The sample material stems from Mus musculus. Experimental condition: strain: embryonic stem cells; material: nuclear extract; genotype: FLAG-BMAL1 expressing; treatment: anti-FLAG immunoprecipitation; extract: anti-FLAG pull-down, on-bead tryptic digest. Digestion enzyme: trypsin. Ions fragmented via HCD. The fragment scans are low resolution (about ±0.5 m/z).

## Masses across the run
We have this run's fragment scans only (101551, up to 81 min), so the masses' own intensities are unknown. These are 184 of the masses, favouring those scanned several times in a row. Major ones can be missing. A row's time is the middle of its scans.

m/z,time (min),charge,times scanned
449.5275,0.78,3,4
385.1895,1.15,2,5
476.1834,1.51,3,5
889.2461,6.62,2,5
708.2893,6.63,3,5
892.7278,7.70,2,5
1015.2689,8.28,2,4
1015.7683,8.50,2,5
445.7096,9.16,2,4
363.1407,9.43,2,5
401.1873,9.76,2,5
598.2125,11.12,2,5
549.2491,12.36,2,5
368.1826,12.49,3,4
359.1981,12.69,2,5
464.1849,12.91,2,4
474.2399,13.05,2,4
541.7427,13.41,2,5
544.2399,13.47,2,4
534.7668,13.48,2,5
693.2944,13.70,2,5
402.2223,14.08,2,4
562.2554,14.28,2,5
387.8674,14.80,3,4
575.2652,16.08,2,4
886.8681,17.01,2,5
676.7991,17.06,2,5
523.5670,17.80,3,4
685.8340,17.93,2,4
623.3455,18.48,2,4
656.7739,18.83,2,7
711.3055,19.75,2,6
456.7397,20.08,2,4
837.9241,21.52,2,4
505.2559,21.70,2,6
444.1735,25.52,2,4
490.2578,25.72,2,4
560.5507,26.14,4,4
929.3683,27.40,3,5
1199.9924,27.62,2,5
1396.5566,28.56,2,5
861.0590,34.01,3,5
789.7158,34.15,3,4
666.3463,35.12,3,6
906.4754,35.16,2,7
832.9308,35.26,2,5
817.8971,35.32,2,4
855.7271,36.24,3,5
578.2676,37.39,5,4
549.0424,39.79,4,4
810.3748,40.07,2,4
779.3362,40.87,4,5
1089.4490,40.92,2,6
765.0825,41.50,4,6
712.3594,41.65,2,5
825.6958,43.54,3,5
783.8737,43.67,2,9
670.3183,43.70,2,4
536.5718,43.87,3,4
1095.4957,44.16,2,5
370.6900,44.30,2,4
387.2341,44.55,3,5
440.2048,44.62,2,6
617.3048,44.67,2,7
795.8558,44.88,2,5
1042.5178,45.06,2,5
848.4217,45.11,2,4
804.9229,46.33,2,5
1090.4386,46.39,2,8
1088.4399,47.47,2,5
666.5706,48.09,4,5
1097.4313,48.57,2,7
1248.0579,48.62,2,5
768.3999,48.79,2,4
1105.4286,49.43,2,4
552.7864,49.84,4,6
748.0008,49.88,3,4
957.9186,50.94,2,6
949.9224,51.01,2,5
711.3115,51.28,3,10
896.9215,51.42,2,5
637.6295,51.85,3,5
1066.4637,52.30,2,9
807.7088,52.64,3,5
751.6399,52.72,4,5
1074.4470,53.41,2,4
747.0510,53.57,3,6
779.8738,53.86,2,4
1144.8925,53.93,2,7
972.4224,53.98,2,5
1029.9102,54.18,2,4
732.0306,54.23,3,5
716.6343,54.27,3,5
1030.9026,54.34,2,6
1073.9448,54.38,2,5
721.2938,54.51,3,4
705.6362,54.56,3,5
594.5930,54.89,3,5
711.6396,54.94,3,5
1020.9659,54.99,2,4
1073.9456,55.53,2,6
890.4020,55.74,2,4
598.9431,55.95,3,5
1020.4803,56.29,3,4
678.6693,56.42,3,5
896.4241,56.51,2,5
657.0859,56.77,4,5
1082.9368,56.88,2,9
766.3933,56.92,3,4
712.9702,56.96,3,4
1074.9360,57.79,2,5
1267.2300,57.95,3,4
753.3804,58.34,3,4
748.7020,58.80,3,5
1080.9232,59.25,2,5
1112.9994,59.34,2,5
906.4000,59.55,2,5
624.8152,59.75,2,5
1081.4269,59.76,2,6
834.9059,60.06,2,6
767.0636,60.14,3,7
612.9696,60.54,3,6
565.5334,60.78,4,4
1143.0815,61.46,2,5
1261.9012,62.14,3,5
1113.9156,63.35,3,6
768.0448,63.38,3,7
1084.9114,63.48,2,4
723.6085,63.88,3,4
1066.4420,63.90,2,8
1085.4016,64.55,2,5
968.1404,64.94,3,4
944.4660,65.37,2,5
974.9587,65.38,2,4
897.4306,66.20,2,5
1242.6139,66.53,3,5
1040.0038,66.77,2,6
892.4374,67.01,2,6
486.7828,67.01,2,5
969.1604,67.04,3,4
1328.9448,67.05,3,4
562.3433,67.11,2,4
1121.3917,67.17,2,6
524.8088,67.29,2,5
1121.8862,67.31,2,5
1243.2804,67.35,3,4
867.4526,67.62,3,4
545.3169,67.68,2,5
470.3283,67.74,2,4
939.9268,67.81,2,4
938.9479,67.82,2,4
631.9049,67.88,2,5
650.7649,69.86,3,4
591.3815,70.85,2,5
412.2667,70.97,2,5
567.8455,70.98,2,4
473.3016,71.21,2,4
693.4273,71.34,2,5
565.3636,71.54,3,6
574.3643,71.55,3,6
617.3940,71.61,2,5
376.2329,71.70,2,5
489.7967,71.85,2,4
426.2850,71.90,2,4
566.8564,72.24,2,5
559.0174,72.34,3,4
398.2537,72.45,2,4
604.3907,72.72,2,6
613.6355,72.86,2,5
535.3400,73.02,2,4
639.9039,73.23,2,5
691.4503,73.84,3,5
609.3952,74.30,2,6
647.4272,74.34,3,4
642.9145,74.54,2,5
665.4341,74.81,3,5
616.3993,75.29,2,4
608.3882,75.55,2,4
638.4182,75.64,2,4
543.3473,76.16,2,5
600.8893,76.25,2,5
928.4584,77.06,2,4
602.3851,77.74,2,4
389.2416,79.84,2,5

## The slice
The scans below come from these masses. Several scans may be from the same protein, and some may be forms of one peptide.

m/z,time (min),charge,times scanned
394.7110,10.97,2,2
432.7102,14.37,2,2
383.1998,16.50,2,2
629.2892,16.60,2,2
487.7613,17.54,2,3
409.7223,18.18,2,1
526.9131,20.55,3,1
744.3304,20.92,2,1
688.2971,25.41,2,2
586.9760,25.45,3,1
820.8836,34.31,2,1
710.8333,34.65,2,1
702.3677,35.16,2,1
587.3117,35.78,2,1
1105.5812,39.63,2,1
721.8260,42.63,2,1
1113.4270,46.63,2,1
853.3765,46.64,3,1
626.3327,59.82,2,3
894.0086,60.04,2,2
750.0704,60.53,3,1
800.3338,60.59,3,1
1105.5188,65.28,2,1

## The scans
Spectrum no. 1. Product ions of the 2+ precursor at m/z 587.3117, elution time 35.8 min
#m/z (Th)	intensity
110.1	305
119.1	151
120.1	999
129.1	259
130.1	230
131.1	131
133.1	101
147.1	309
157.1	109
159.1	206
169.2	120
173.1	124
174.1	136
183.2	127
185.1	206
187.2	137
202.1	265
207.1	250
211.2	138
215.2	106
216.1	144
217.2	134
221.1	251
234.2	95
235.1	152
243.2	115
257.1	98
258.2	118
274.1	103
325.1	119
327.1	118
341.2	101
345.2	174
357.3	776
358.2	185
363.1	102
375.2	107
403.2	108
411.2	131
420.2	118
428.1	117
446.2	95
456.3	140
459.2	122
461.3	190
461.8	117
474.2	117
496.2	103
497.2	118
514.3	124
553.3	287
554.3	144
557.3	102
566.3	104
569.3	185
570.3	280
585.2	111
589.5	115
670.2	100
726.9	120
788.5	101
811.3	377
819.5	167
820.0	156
Annotation:
y1 +K: 147.1
y3 +PL: 357.3
y4 +V: 456.3
y5 +P: 553.3
y7 +EE: 811.3
b2 +FS: 235.1
b3 +Q: 363.1
y1-18: 129.1
y2-17: 243.2
b3-18: 345.2
b4-18: 474.2
a2: 207.1
y3 isotope: 358.2
Call: FSQEEPVPLK
Match probability: 99%
From: MKIAA0218 protein (Tatdn2, Q571H2)

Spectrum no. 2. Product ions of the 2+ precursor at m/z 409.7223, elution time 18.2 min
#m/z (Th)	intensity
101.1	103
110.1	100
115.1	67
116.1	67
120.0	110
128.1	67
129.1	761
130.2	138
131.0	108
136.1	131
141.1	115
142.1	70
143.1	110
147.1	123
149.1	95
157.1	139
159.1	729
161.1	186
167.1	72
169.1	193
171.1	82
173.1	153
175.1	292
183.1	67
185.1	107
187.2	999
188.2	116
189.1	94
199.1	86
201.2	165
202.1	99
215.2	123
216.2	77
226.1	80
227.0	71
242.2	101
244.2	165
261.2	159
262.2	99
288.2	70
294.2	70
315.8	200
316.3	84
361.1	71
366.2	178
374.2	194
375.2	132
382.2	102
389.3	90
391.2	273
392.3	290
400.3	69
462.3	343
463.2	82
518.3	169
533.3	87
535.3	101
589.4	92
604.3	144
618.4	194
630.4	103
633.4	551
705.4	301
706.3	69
Annotation:
y1 +R: 175.1
y3 +LS: 375.2
y5 +DQ: 618.4
y6 +S: 705.4
b2 +LS: 201.2
b3 +D: 316.3
y1-18: 157.1
b2-18: 183.1
a2: 173.1
a3: 288.2
y6 isotope: 706.3
Call: LSDQLSR
Match probability: 50%
Other candidates: DQISLSR (40%)
The evidence is split between these peptides.
From: Zinc finger protein 518B (Znf518b, B2RRE4), if the peptide is right

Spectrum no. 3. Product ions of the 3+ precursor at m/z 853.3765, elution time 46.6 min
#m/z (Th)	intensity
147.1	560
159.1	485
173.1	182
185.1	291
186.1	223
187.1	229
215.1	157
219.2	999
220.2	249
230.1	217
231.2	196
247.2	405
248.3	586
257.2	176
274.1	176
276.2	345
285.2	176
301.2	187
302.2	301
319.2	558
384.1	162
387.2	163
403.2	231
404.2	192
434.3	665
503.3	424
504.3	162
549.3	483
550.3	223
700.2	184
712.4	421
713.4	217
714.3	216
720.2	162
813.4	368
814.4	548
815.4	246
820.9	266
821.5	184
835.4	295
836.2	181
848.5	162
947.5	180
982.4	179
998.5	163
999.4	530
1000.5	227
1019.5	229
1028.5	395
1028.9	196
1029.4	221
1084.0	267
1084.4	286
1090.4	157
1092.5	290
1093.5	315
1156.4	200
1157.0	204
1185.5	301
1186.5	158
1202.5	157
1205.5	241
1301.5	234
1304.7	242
Annotation:
y1 +K: 147.1
y2 +T: 248.3
y3 +A: 319.2
y4 +D: 434.3
y5 +D: 549.3
y6 +Y: 712.4
y7 +T: 813.4
y8 +W: 999.4
y10 +GE: 1185.5
y18^2: 1028.5
y19^2 +Q: 1092.5
y20^2 +K: 1157.0
b2 +VF: 247.2
b4 +KQ: 503.3
y3-18: 301.2
y3-17: 302.2
y8-17: 982.4
y18-18^2: 1019.5
a2: 219.2
y2-18 or b2-17: 230.1
Imm-W: 159.1
b4 isotope: 504.3
y5 isotope: 550.3
y6 isotope: 713.4
y8 isotope: 1000.5
y10 isotope: 1186.5
Call: VFKQYANDNGVDGEWTYDDATK with a sodium ion in place of a proton (+21.982 Da); the site is not settled
Match probability: 90%
From: Immunoglobulin G-binding protein G (spg, P06654, Streptococcus sp.), a common contaminant

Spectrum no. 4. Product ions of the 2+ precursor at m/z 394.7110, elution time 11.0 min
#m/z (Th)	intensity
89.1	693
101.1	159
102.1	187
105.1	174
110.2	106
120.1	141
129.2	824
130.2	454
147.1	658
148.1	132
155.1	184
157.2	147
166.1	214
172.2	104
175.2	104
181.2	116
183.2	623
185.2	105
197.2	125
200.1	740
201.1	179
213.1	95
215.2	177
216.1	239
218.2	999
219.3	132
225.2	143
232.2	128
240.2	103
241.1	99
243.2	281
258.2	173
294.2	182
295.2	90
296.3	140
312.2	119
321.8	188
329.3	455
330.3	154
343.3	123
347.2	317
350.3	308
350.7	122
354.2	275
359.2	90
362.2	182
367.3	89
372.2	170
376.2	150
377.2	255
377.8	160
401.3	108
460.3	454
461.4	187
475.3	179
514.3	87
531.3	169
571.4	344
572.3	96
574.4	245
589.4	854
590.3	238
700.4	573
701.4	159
Annotation:
y1 +K: 147.1
y2 +A: 218.2
y3 +E: 347.2
y4 +L: 460.3
y5 +E: 589.4
y6^2 +Q: 359.2
b2 +AQ: 200.1
b3 +E: 329.3
b5 +LE: 571.4
y1-18: 129.2
b2-17: 183.2
b3-17: 312.2
a2: 172.2
y4 isotope: 461.4
y5 isotope: 590.3
Call: AQELEAK
Match probability: 90%

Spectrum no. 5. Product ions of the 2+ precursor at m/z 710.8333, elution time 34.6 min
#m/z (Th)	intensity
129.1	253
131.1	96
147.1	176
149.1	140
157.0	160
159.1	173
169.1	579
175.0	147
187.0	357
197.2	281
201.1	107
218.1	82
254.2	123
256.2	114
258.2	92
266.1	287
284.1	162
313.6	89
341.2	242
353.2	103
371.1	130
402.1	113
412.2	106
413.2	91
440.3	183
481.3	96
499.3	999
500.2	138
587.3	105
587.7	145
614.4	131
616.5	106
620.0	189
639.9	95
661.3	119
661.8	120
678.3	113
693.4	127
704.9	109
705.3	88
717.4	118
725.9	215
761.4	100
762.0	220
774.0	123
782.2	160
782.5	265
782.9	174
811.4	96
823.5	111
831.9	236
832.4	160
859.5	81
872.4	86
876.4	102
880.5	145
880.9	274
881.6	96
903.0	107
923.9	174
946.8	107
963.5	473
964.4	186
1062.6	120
Annotation:
y1 +K: 147.1
y2 +A: 218.1
y4 +PS: 402.1
y5 +P: 499.3
y6 +D: 614.4
y8 +FD: 876.4
y9 +S: 963.5
y10 +V: 1062.6
b2 +GE: 187.0
b3 +A: 258.2
y1-18: 129.1
y2-17: 201.1
y5-18: 481.3
b2-18: 169.1
b4-18: 341.2
b5-18: 440.3
a2: 159.1
y5 isotope: 500.2
y9 isotope: 964.4
Call: GEATVSFDDPPSAK
Match probability: 99%
From: RNA-binding protein FUS (Fus, P56959)

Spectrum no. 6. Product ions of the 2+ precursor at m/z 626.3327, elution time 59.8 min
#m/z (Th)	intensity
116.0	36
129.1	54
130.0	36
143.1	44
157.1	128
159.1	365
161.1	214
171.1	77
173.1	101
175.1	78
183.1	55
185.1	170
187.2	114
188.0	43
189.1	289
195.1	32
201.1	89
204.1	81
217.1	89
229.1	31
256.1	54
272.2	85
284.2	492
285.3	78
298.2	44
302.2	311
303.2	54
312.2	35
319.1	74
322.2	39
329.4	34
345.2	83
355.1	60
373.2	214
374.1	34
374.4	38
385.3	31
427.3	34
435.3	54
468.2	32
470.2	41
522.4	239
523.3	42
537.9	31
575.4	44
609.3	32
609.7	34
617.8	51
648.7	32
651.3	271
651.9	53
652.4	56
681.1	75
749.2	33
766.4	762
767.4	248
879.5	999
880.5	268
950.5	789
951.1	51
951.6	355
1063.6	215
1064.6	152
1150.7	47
Annotation:
y1 +R: 175.1
y2 +F: 322.2
y3 +L: 435.3
y4 +S: 522.4
y5 +E: 651.3
y6 +D: 766.4
y7 +L: 879.5
y8 +A: 950.5
y9 +L: 1063.6
y10 +S: 1150.7
b2 +TS: 189.1
b3 +L: 302.2
b4 +A: 373.2
y1-18: 157.1
b2-18: 171.1
b3-18: 284.2
b4-18: 355.1
b5-18: 468.2
a2: 161.1
a4: 345.2
b4 isotope: 374.1
y4 isotope: 523.3
y6 isotope: 767.4
y7 isotope: 880.5
y9 isotope: 1064.6
Call: TSLALDESLFR
Match probability: 99%
From: Polyadenylate-binding protein 2 (Pabpn1, Q8CCS6)

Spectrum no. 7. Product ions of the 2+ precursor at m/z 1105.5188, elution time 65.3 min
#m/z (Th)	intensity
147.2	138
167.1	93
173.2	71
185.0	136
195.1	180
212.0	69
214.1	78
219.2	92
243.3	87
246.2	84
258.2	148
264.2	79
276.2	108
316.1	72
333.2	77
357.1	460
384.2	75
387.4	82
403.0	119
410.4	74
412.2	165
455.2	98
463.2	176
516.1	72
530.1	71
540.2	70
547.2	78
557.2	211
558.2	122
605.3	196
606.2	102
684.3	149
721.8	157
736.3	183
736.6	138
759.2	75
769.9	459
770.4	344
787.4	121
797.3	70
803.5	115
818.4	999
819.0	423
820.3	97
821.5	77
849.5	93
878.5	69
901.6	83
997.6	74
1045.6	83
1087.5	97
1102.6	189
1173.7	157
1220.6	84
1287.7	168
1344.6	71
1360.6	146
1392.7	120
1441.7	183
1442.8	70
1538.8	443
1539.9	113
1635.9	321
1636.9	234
Annotation:
y1 +K: 147.2
y2 +E: 276.2
y5 +SLE: 605.3
y6 +M: 736.3
y7 +I: 849.5
y9 +PV: 1045.6
y10 +G: 1102.6
y11 +A: 1173.7
y12 +N: 1287.7
y14 +PG: 1441.7
y15 +P: 1538.8
y15^2: 769.9
y16 +P: 1635.9
y16^2: 818.4
b3 +(pyro)-QMN: 357.1
y2-18: 258.2
b5-18: 557.2
a5: 547.2
y5 isotope: 606.2
y14 isotope: 1442.8
y15 isotope: 1539.9
y16 isotope: 1636.9
Call: (pyro)-QMNMSPPPGNAGPVIMSLEEK
Match probability: 99%
From: Polyadenylate-binding protein 2 (Pabpn1, Q8CCS6)

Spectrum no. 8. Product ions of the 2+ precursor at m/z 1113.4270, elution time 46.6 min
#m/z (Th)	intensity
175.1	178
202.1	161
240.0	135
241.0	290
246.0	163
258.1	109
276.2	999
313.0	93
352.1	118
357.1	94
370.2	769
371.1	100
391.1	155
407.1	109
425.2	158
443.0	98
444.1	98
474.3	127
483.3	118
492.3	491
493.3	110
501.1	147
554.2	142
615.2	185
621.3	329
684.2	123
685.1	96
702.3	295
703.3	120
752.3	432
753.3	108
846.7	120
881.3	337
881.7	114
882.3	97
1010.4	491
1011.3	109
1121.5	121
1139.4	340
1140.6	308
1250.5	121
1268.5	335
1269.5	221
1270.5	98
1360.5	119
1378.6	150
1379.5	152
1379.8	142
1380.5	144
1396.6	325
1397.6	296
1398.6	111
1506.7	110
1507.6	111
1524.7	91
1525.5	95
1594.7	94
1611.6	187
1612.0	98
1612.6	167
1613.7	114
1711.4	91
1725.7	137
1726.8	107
Annotation:
y1 +R: 175.1
y2 +T: 276.2
y3 +D: 391.1
y4 +T: 492.3
y5 +E: 621.3
y6 +M: 752.3
y7 +E: 881.3
y8 +E: 1010.4
y9 +E: 1139.4
y10 +E: 1268.5
y11 +Q: 1396.6
y12 +Q: 1524.7
y13 +S: 1611.6
y14 +N: 1725.7
b2 +(pyro)-QE: 241.0
b3 +E: 370.2
b4 +M: 501.1
b5 +N: 615.2
b6 +S: 702.3
y2-18: 258.1
y4-18: 474.3
y9-18: 1121.5
y10-18: 1250.5
y11-18: 1378.6
y12-18: 1506.7
y12-17: 1507.6
y13-17: 1594.7
b3-18: 352.1
b4-18: 483.3
b6-18: 684.2
b3 isotope: 371.1
y4 isotope: 493.3
b6 isotope: 703.3
y6 isotope: 753.3
y8 isotope: 1011.3
y9 isotope: 1140.6
y10 isotope: 1269.5
y11 isotope: 1397.6
y12 isotope: 1525.5
y14 isotope: 1726.8
Call: (pyro)-QEEMNSQQEEEEMETDTR
Match probability: 99%
From: Splicing factor 3B subunit 2 (Sf3b2, Q3UJB0)

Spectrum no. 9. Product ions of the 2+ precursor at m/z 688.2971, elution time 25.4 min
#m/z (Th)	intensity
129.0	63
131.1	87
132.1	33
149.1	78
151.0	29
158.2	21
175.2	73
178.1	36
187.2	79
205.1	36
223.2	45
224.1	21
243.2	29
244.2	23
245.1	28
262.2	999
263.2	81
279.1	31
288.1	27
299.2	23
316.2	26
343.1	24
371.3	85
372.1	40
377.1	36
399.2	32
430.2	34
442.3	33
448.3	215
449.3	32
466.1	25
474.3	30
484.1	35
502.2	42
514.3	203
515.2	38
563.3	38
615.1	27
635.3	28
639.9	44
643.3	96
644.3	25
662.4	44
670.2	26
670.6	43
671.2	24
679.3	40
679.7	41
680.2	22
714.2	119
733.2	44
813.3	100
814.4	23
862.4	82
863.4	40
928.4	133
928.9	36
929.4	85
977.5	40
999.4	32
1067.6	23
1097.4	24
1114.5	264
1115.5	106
Annotation:
y8: 862.4
b2 +SS: 175.2
b4 +SD: 377.1
b5 +H: 514.3
y5-17: 474.3
y3 or b3: 262.2
b10 or y10: 1114.5
b5 isotope: 515.2
y8 isotope: 863.4
Call: SSSDHHFSQTVGS
Match probability: 98%
From: Desmoglein-1-alpha (Dsg1a, Q61495)

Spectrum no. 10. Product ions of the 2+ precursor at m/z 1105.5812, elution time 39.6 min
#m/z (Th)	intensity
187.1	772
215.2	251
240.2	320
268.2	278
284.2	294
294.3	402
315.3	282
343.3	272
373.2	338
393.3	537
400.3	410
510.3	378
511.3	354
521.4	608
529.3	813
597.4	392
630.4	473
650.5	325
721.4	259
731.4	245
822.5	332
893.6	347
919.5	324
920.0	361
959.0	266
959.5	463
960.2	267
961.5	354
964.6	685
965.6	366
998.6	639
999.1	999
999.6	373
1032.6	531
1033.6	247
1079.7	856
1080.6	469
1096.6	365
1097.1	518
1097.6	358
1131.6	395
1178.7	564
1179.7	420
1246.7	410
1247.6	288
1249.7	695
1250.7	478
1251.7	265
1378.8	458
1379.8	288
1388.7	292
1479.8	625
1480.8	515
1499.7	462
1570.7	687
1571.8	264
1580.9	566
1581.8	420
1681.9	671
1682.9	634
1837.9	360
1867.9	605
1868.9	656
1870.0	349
Annotation:
y2 +FK: 294.3
y3 +V: 393.3
y4 +K: 521.4
y5 +E: 650.5
y6 +A: 721.4
y7 +T: 822.5
y8 +A: 893.6
y9 +A: 964.6
y10 +D: 1079.7
y11 +V: 1178.7
y12 +A: 1249.7
y13 +E: 1378.8
y14 +T: 1479.8
y15 +T: 1580.9
y16 +T: 1681.9
y18 +GE: 1867.9
y19^2 +K: 998.6
b2 +TL: 215.2
b3 +K: 343.3
b4 +G: 400.3
b5 +E: 529.3
b6 +T: 630.4
b7 +T: 731.4
b9 +TE: 961.5
b10 +A: 1032.6
b11 +V: 1131.6
b12 +D: 1246.7
b14 +AA: 1388.7
b19^2: 959.0
a2: 187.1
a3: 315.3
prec-18^2: 1096.6
y9 isotope: 965.6
b10 isotope: 1033.6
y10 isotope: 1080.6
y11 isotope: 1179.7
b12 isotope: 1247.6
y12 isotope: 1250.7
y13 isotope: 1379.8
y14 isotope: 1480.8
y15 isotope: 1581.8
y16 isotope: 1682.9
y18 isotope: 1868.9
Call: TLKGETTTEAVDAATAEKVFK
Match probability: 99%
From: Immunoglobulin G-binding protein G (spg, P06654, Streptococcus sp.), a common contaminant

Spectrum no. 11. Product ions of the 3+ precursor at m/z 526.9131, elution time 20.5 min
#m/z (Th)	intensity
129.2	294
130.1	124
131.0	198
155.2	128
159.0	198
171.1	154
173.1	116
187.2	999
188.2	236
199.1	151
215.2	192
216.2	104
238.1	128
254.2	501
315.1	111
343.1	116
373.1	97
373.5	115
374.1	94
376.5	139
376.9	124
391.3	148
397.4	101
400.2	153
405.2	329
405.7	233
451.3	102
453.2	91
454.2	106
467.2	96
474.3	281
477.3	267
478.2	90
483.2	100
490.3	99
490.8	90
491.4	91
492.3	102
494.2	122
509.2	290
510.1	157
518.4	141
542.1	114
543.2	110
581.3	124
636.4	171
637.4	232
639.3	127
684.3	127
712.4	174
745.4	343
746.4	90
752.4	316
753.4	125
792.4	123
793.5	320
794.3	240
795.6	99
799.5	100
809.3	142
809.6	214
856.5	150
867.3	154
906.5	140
Annotation:
y6: 518.4
y16^2: 684.3
b4: 343.1
b5 +G: 400.2
b11^2: 474.3
y18-18^2: 752.4
Call: GGPMGRGGYGGGGSGGGGR(me2)
Match probability: 60%
Other candidates: GEINPSNGGTNFNEK via the M+1 peak (10%)
The evidence is split between these peptides.
From: RNA-binding protein FUS (Fus, P56959), if the peptide is right

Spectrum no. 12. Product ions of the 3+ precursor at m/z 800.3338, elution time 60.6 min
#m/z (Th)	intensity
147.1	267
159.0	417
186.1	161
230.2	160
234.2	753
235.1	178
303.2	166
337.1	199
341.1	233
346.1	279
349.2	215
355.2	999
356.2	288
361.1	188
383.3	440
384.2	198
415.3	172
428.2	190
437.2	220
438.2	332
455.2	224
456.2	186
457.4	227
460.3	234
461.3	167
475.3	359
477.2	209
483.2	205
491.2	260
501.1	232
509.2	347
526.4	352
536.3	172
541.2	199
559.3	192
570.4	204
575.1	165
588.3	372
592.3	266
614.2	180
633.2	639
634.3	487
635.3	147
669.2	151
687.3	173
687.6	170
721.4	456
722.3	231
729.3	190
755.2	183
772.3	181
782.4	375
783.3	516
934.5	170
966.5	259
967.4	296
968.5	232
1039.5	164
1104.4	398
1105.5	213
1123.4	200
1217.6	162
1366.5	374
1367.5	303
Annotation: nothing assigned
Call: unassigned

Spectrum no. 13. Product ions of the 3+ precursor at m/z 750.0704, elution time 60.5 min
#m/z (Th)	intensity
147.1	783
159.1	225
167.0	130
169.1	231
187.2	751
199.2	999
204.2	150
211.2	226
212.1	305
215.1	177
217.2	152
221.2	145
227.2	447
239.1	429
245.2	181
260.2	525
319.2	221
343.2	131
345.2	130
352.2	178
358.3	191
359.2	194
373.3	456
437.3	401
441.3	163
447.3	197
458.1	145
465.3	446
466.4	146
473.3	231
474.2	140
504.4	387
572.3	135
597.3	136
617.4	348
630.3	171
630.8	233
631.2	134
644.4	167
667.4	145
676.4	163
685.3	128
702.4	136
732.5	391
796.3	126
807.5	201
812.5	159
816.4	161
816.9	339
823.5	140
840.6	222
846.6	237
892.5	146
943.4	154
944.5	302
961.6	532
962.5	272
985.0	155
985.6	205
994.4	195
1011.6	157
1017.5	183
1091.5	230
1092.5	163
Annotation:
y1 +K: 147.1
y2 +I: 260.2
y3 +L: 373.3
y3^2: 187.2
y4 +M: 504.4
y5 +I: 617.4
y6 +D: 732.5
b3 +FIP: 358.3
a8: 961.6
b18^2 or y18^2: 994.4
Call: FIPFSRLQSGSASHDIMLIK via the M+1 peak
Match probability: 15%
Other candidates: VQMKEEAKITVEMLQ(deam)TQLK (10%); VQMKEEAKITVEMLQTQLK via the M+1 peak (5%); VQMKEEAKITVEMLQTQ(deam)LK (5%)

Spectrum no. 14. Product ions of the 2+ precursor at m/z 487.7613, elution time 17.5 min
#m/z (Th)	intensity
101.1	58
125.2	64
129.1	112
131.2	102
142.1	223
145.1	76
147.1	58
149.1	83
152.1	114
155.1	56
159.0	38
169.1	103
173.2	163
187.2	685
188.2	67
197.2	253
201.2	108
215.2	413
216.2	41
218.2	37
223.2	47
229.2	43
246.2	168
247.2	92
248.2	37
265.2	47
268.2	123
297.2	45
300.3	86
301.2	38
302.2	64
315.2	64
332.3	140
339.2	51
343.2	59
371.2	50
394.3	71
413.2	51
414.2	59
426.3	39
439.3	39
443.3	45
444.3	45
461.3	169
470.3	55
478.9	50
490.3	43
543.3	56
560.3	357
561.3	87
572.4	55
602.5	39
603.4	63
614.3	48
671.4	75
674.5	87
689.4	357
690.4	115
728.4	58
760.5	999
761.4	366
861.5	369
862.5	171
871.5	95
Annotation:
y1 +K: 147.1
y2 +A: 218.2
y3 +N: 332.3
y4 +E: 461.3
y5 +V: 560.3
y6 +E: 689.4
y7 +A: 760.5
y8 +T: 861.5
b2 +LT: 215.2
y1-18: 129.1
y2-17: 201.2
y3-17: 315.2
y4-18: 443.3
y4-17: 444.3
y5-17: 543.3
y6-18: 671.4
b2-18: 197.2
b3-18: 268.2
a2: 187.2
prec-18^2: 478.9
y5 isotope: 561.3
y6 isotope: 690.4
y7 isotope: 761.4
y8 isotope: 862.5
Call: LTAEVENAK
Match probability: 99%

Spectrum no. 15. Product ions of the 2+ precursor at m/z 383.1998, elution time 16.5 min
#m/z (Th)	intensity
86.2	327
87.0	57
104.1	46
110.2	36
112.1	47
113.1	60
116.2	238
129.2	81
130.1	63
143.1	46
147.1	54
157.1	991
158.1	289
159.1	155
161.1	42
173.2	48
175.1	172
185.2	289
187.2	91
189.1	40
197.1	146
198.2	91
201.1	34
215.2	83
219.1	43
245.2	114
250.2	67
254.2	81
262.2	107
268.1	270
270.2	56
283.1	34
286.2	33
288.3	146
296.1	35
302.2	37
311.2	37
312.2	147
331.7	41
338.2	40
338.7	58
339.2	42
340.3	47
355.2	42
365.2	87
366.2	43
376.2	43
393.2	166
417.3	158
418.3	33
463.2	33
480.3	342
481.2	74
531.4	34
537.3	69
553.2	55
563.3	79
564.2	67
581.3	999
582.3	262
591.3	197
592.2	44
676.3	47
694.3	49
Annotation:
y1 +R: 175.1
y2 +S: 262.2
y3 +M: 393.2
y4 +S: 480.3
y5 +T: 581.3
y6 +L: 694.3
b2 +AL: 185.2
b3 +T: 286.2
b6 +SMS: 591.3
y2-17: 245.2
y3-17: 376.2
y6-18: 676.3
b3-18: 268.1
b4-18: 355.2
a2: 157.1
Imm-L/I: 86.2
Imm-M: 104.1
y4 isotope: 481.2
y5 isotope: 582.3
b6 isotope: 592.2
Call: ALTSMSR
Match probability: 99%
From: Polymerase delta-interacting protein 3 (Poldip3, Q8BG81)

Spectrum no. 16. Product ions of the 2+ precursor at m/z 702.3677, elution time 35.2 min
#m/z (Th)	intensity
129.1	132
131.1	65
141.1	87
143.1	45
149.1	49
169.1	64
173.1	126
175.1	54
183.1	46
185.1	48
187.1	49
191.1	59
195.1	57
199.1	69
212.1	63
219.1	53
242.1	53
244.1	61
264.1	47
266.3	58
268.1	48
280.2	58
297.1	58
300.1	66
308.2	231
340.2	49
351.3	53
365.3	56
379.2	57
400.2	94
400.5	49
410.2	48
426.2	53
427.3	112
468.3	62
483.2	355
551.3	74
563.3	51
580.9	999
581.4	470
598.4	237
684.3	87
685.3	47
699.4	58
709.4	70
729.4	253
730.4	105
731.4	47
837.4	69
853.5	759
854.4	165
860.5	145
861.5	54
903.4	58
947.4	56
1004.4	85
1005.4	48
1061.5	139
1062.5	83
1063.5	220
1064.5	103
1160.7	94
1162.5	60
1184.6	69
Annotation:
y1 +R: 175.1
y4 +GAP: 400.2
y7 +PSD: 699.4
y9 +PG: 853.5
y9^2: 427.3
y11 +PI: 1063.5
y12 +P: 1160.7
y12^2: 580.9
b2 +TA: 173.1
b3 +A: 244.1
b6 +PPI: 551.3
b11: 1004.4
b12 +G: 1061.5
a5: 410.2
y9 isotope: 854.4
b11 isotope: 1005.4
b12 isotope: 1062.5
y11 isotope: 1064.5
Call: TAAPPIPGPSDGAPR
Match probability: 99%
From: Zinc finger CCCH domain-containing protein 3 (Zc3h3, Q8CHP0)

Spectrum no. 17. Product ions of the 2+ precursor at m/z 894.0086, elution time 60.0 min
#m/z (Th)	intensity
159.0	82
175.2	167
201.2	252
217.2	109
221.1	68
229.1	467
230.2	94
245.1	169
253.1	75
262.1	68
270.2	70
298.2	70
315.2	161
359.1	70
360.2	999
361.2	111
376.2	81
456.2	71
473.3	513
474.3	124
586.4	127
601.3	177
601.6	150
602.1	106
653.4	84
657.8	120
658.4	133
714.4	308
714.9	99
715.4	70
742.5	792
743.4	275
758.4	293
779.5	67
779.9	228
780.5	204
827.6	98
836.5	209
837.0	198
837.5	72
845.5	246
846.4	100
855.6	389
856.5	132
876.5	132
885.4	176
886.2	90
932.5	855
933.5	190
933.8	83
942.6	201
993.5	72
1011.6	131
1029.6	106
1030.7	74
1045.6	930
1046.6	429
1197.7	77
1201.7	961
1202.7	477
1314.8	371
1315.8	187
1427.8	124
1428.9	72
Annotation:
y1 +R: 175.2
y11: 1201.7
y11^2: 601.3
y12 +I: 1314.8
y14^2 +ML: 779.9
y15^2 +I: 836.5
b2 +DI: 229.1
b5 +MLI: 586.4
b6 +K: 714.4
b7 +L: 827.6
y9-18: 942.6
a2: 201.2
y3 or b3: 360.2
y4 or b4: 473.3
y13^2 or b13^2: 714.9
y13 or b13: 1427.8
y11 isotope: 1202.7
y12 isotope: 1315.8
Call: DIMLIKLSSP(ox)VTLNAR
Match probability: 30%
From: trypsin (Try10, Q792Z1), if the peptide is right

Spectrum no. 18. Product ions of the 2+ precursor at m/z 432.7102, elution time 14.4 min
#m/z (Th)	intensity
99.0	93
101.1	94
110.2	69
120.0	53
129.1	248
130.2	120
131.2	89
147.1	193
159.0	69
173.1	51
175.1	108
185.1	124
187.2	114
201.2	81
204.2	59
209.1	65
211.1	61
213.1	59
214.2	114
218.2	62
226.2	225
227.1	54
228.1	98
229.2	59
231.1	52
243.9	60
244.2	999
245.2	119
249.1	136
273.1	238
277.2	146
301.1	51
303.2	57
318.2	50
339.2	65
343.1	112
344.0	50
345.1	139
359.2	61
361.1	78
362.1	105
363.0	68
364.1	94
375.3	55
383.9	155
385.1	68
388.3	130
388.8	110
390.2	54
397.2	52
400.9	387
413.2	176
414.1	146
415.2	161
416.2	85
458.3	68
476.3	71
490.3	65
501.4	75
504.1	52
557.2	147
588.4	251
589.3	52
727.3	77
Annotation:
y1 +K: 147.1
y2 +P: 244.2
y3 +V: 343.1
y5 +SA: 501.4
y6 +S: 588.4
b2 +M(ox)E: 277.2
b3 +S: 364.1
y1-18: 129.1
y2-18: 226.2
b5-18: 504.1
a1: 120.0
a2: 249.1
y6 isotope: 589.3
Call: M(ox)ESSAVPK
Match probability: 99%
From: Splicing factor 3B subunit 2 (Sf3b2, Q3UJB0)

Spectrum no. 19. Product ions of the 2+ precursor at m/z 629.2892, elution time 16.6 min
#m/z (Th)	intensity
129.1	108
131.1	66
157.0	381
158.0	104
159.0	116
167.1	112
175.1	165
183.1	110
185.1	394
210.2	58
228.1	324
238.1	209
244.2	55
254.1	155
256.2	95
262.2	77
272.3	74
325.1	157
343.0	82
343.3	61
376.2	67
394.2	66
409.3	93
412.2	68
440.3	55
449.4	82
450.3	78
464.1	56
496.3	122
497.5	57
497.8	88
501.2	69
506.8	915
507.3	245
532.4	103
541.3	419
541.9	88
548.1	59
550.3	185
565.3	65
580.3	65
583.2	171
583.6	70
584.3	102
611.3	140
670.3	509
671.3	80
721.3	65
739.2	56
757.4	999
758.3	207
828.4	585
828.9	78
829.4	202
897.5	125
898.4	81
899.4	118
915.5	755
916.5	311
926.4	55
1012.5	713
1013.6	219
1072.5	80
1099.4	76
Annotation:
y1 +R: 175.1
y3 +SF: 409.3
y4 +S: 496.3
y5 +S: 583.2
y6 +S: 670.3
y7 +S: 757.4
y8 +A: 828.4
y9 +S: 915.5
y10 +P: 1012.5
y10^2: 506.8
y11 +S: 1099.4
y11^2: 550.3
b2 +AS: 159.0
b4 +SP: 343.3
b6 +SA: 501.2
y1-18: 157.0
y5-18: 565.3
y9-18: 897.5
y9-18^2: 449.4
y10-18^2: 497.8
y11-18^2: 541.3
b3-18: 228.1
b4-18: 325.1
b5-18: 412.2
a2: 131.1
y6 isotope: 671.3
y7 isotope: 758.3
y9-18 isotope: 898.4
y9 isotope: 916.5
y10 isotope: 1013.6
Call: ASSPSASSSSSFR
Match probability: 99%
From: Zinc finger CCCH domain-containing protein 3 (Zc3h3, Q8CHP0)

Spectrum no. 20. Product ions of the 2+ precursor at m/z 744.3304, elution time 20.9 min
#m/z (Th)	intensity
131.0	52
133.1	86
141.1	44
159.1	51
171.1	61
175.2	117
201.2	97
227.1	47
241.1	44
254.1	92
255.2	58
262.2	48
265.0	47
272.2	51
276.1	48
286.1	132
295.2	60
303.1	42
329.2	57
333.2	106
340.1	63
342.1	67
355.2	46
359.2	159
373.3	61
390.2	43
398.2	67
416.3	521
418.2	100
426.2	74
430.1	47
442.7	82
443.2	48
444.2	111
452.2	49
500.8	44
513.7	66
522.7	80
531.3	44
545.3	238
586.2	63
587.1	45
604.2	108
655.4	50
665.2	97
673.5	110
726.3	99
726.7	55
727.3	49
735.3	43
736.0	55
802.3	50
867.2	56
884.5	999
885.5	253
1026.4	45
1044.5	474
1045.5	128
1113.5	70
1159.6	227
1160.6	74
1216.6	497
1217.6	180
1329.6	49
Annotation:
y1 +R: 175.2
y2 +S: 262.2
y3 +P: 359.2
y4 +G: 416.3
y5 +E: 545.3
y6 +Q: 673.5
y8 +PN: 884.5
y8^2: 442.7
y9 +C(cam): 1044.5
y9^2: 522.7
y10 +D: 1159.6
y11 +G: 1216.6
y12 +L: 1329.6
y12^2: 665.2
b2 +AS: 159.1
b3 +L: 272.2
b4 +G: 329.2
b5 +D: 444.2
b6 +C(cam): 604.2
y3-17: 342.1
y4-18: 398.2
y6-18: 655.4
b2-18: 141.1
b3-18: 254.1
b5-18: 426.2
b6-18: 586.2
a2: 131.0
y8 isotope: 885.5
y9 isotope: 1045.5
y10 isotope: 1160.6
y11 isotope: 1217.6
Call: ASLGDC(cam)PNQEGPSR
Match probability: 99%
From: MKIAA0218 protein (Tatdn2, Q571H2)

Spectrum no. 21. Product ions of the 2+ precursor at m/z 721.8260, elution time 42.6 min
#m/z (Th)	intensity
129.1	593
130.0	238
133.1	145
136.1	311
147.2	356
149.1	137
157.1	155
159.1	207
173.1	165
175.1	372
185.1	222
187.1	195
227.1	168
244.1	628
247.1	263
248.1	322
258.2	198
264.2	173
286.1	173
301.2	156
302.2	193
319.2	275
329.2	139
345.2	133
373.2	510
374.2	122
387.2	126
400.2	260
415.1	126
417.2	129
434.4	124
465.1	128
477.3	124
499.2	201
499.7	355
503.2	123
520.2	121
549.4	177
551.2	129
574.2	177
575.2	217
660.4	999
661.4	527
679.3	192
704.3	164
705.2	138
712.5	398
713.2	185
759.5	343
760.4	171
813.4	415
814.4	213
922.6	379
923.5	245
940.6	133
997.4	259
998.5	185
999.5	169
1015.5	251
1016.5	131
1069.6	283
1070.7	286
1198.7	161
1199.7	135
Annotation:
y1 +K: 147.2
y8: 923.5
y9 +F: 1070.7
b2 +EN: 244.1
b3 +E: 373.2
b4 +F: 520.2
y1-18: 129.1
b2-17: 227.1
b4-17: 503.2
a3: 345.2
prec-18^2: 712.5
b3 isotope: 374.2
Call: ENEFSFEDNAIK
Match probability: 90%
Other candidates: NEEFSFEDNAIK (5%)
Two adjacent residues could be the other way round.
From: Chromodomain helicase DNA binding protein 3 (Chd3, B1AR17)

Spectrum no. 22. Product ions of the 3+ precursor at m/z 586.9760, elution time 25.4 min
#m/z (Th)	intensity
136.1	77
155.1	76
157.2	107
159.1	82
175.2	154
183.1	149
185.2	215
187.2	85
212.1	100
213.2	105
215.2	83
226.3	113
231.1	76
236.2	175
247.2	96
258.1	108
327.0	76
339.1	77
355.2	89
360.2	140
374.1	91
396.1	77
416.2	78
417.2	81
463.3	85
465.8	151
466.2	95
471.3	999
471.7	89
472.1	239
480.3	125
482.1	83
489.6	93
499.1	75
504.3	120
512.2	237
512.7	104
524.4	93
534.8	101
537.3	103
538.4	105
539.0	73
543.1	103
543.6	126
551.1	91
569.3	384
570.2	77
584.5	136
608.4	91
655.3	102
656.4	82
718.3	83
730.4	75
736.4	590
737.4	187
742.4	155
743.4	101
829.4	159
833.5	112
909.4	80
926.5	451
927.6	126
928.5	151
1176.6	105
Annotation:
y1 +R: 175.2
y3 +AQ: 374.1
y4 +P: 471.3
y4^2: 236.2
y5 +L: 584.5
y6 +A: 655.3
y7 +S: 742.4
y8 +S: 829.4
y9 +P: 926.5
y10^2 +P: 512.2
b6: 608.4
b8 +AG: 736.4
b9 +P: 833.5
b9^2: 417.2
b10^2 +P: 465.8
y1-18: 157.2
b2-17: 183.1
b8-18: 718.3
Imm-Y: 136.1
b8 isotope: 737.4
y9 isotope: 927.6
Call: KASGTYAGPPSSALPAQR
Match probability: 99%
From: Transcription factor Gibbin (Ahdc1, Q6PAL7)

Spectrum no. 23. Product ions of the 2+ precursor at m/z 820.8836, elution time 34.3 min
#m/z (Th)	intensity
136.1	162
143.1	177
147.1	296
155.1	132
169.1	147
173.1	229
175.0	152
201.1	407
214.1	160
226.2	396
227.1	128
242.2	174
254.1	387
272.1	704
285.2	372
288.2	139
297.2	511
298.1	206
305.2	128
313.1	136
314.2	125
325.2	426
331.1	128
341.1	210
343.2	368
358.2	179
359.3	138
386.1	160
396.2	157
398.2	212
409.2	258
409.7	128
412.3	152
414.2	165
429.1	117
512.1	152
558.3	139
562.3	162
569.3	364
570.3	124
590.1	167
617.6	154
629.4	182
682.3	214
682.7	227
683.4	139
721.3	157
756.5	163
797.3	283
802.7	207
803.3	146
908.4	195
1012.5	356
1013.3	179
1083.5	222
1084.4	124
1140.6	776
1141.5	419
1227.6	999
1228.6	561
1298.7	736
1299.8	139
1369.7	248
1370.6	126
Annotation:
y1 +K: 147.1
y3 +YV: 409.2
y4 +C(cam): 569.3
y5 +L: 682.3
y6 +D: 797.3
y8 +SQ: 1012.5
y9 +A: 1083.5
y10 +G: 1140.6
y11 +S: 1227.6
y12 +A: 1298.7
y13 +A: 1369.7
y15^2 +AA: 756.5
b2 +EA: 201.1
b3 +A: 272.1
b4 +A: 343.2
b5 +A: 414.2
b7 +SG: 558.3
b8 +A: 629.4
y7-17: 908.4
b3-18: 254.1
b4-18: 325.2
b5-18: 396.2
a2: 173.1
Imm-Y: 136.1
y4 isotope: 570.3
y8 isotope: 1013.3
y9 isotope: 1084.4
y10 isotope: 1141.5
y11 isotope: 1228.6
y12 isotope: 1299.8
y13 isotope: 1370.6
Call: EAAAASGASQDLC(cam)YVK
Match probability: 99%
From: Growth/differentiation factor 3 (Gdf3, Q07104)

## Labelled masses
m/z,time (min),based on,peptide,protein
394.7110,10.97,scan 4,AQELEAK,-
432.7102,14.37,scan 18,M(ox)ESSAVPK,Sf3b2
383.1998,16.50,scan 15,ALTSMSR,Poldip3
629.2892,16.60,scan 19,ASSPSASSSSSFR,Zc3h3
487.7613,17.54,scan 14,LTAEVENAK,-
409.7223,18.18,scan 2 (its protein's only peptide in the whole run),LSDQLSR (uncertain),"Znf518b, if the peptide is right (rests on one peptide)"
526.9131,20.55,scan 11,GGPMGRGGYGGGGSGGGGR(me2) (uncertain),"Fus, if the peptide is right"
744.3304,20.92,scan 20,ASLGDC(cam)PNQEGPSR,Tatdn2
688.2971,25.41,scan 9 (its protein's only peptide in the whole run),SSSDHHFSQTVGS,Dsg1a (rests on one peptide)
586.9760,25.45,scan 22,KASGTYAGPPSSALPAQR,Ahdc1
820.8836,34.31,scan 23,EAAAASGASQDLC(cam)YVK,Gdf3
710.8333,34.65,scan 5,GEATVSFDDPPSAK,Fus
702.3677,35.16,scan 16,TAAPPIPGPSDGAPR,Zc3h3
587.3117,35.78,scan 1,FSQEEPVPLK,Tatdn2
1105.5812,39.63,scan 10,TLKGETTTEAVDAATAEKVFK,"spg of Streptococcus sp., a contaminant"
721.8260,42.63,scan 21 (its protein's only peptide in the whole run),ENEFSFEDNAIK,Chd3 (rests on one peptide)
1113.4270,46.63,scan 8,(pyro)-QEEMNSQQEEEEMETDTR,Sf3b2
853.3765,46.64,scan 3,"VFKQYANDNGVDGEWTYDDATK plus a sodium ion in place of a proton (+21.982 Da), site not determined","spg of Streptococcus sp., a contaminant"
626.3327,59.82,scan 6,TSLALDESLFR,Pabpn1
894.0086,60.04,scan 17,DIMLIKLSSP(ox)VTLNAR (only a guess),"Try10, if the peptide is right"
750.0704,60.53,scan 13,FIPFSRLQSGSASHDIMLIK via the M+1 peak (only a guess),-
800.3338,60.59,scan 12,unknown,-
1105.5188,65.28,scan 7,(pyro)-QMNMSPPPGNAGPVIMSLEEK,Pabpn1

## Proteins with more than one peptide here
- Scans 1 and 20: 2 peptides of MKIAA0218 protein (Tatdn2, Q571H2). These scans cover residues 223-236 and 383-392 of its 796 residues.
- Scans 3 and 10: 2 peptides of Immunoglobulin G-binding protein G (spg, P06654, Streptococcus sp.), a common contaminant. These scans cover residues 237-276 of its 448 residues.
- Scans 6 and 7: 2 peptides of Polyadenylate-binding protein 2 (Pabpn1, Q8CCS6). These scans cover residues 142-162 and 224-234 of its 302 residues.
- Scans 8 and 18: 2 peptides of Splicing factor 3B subunit 2 (Sf3b2, Q3UJB0). These scans cover residues 267-284 and 396-403 of its 878 residues.
- Scans 16 and 19: 2 peptides of Zinc finger CCCH domain-containing protein 3 (Zc3h3, Q8CHP0). These scans cover residues 378-390 and 802-816 of its 950 residues.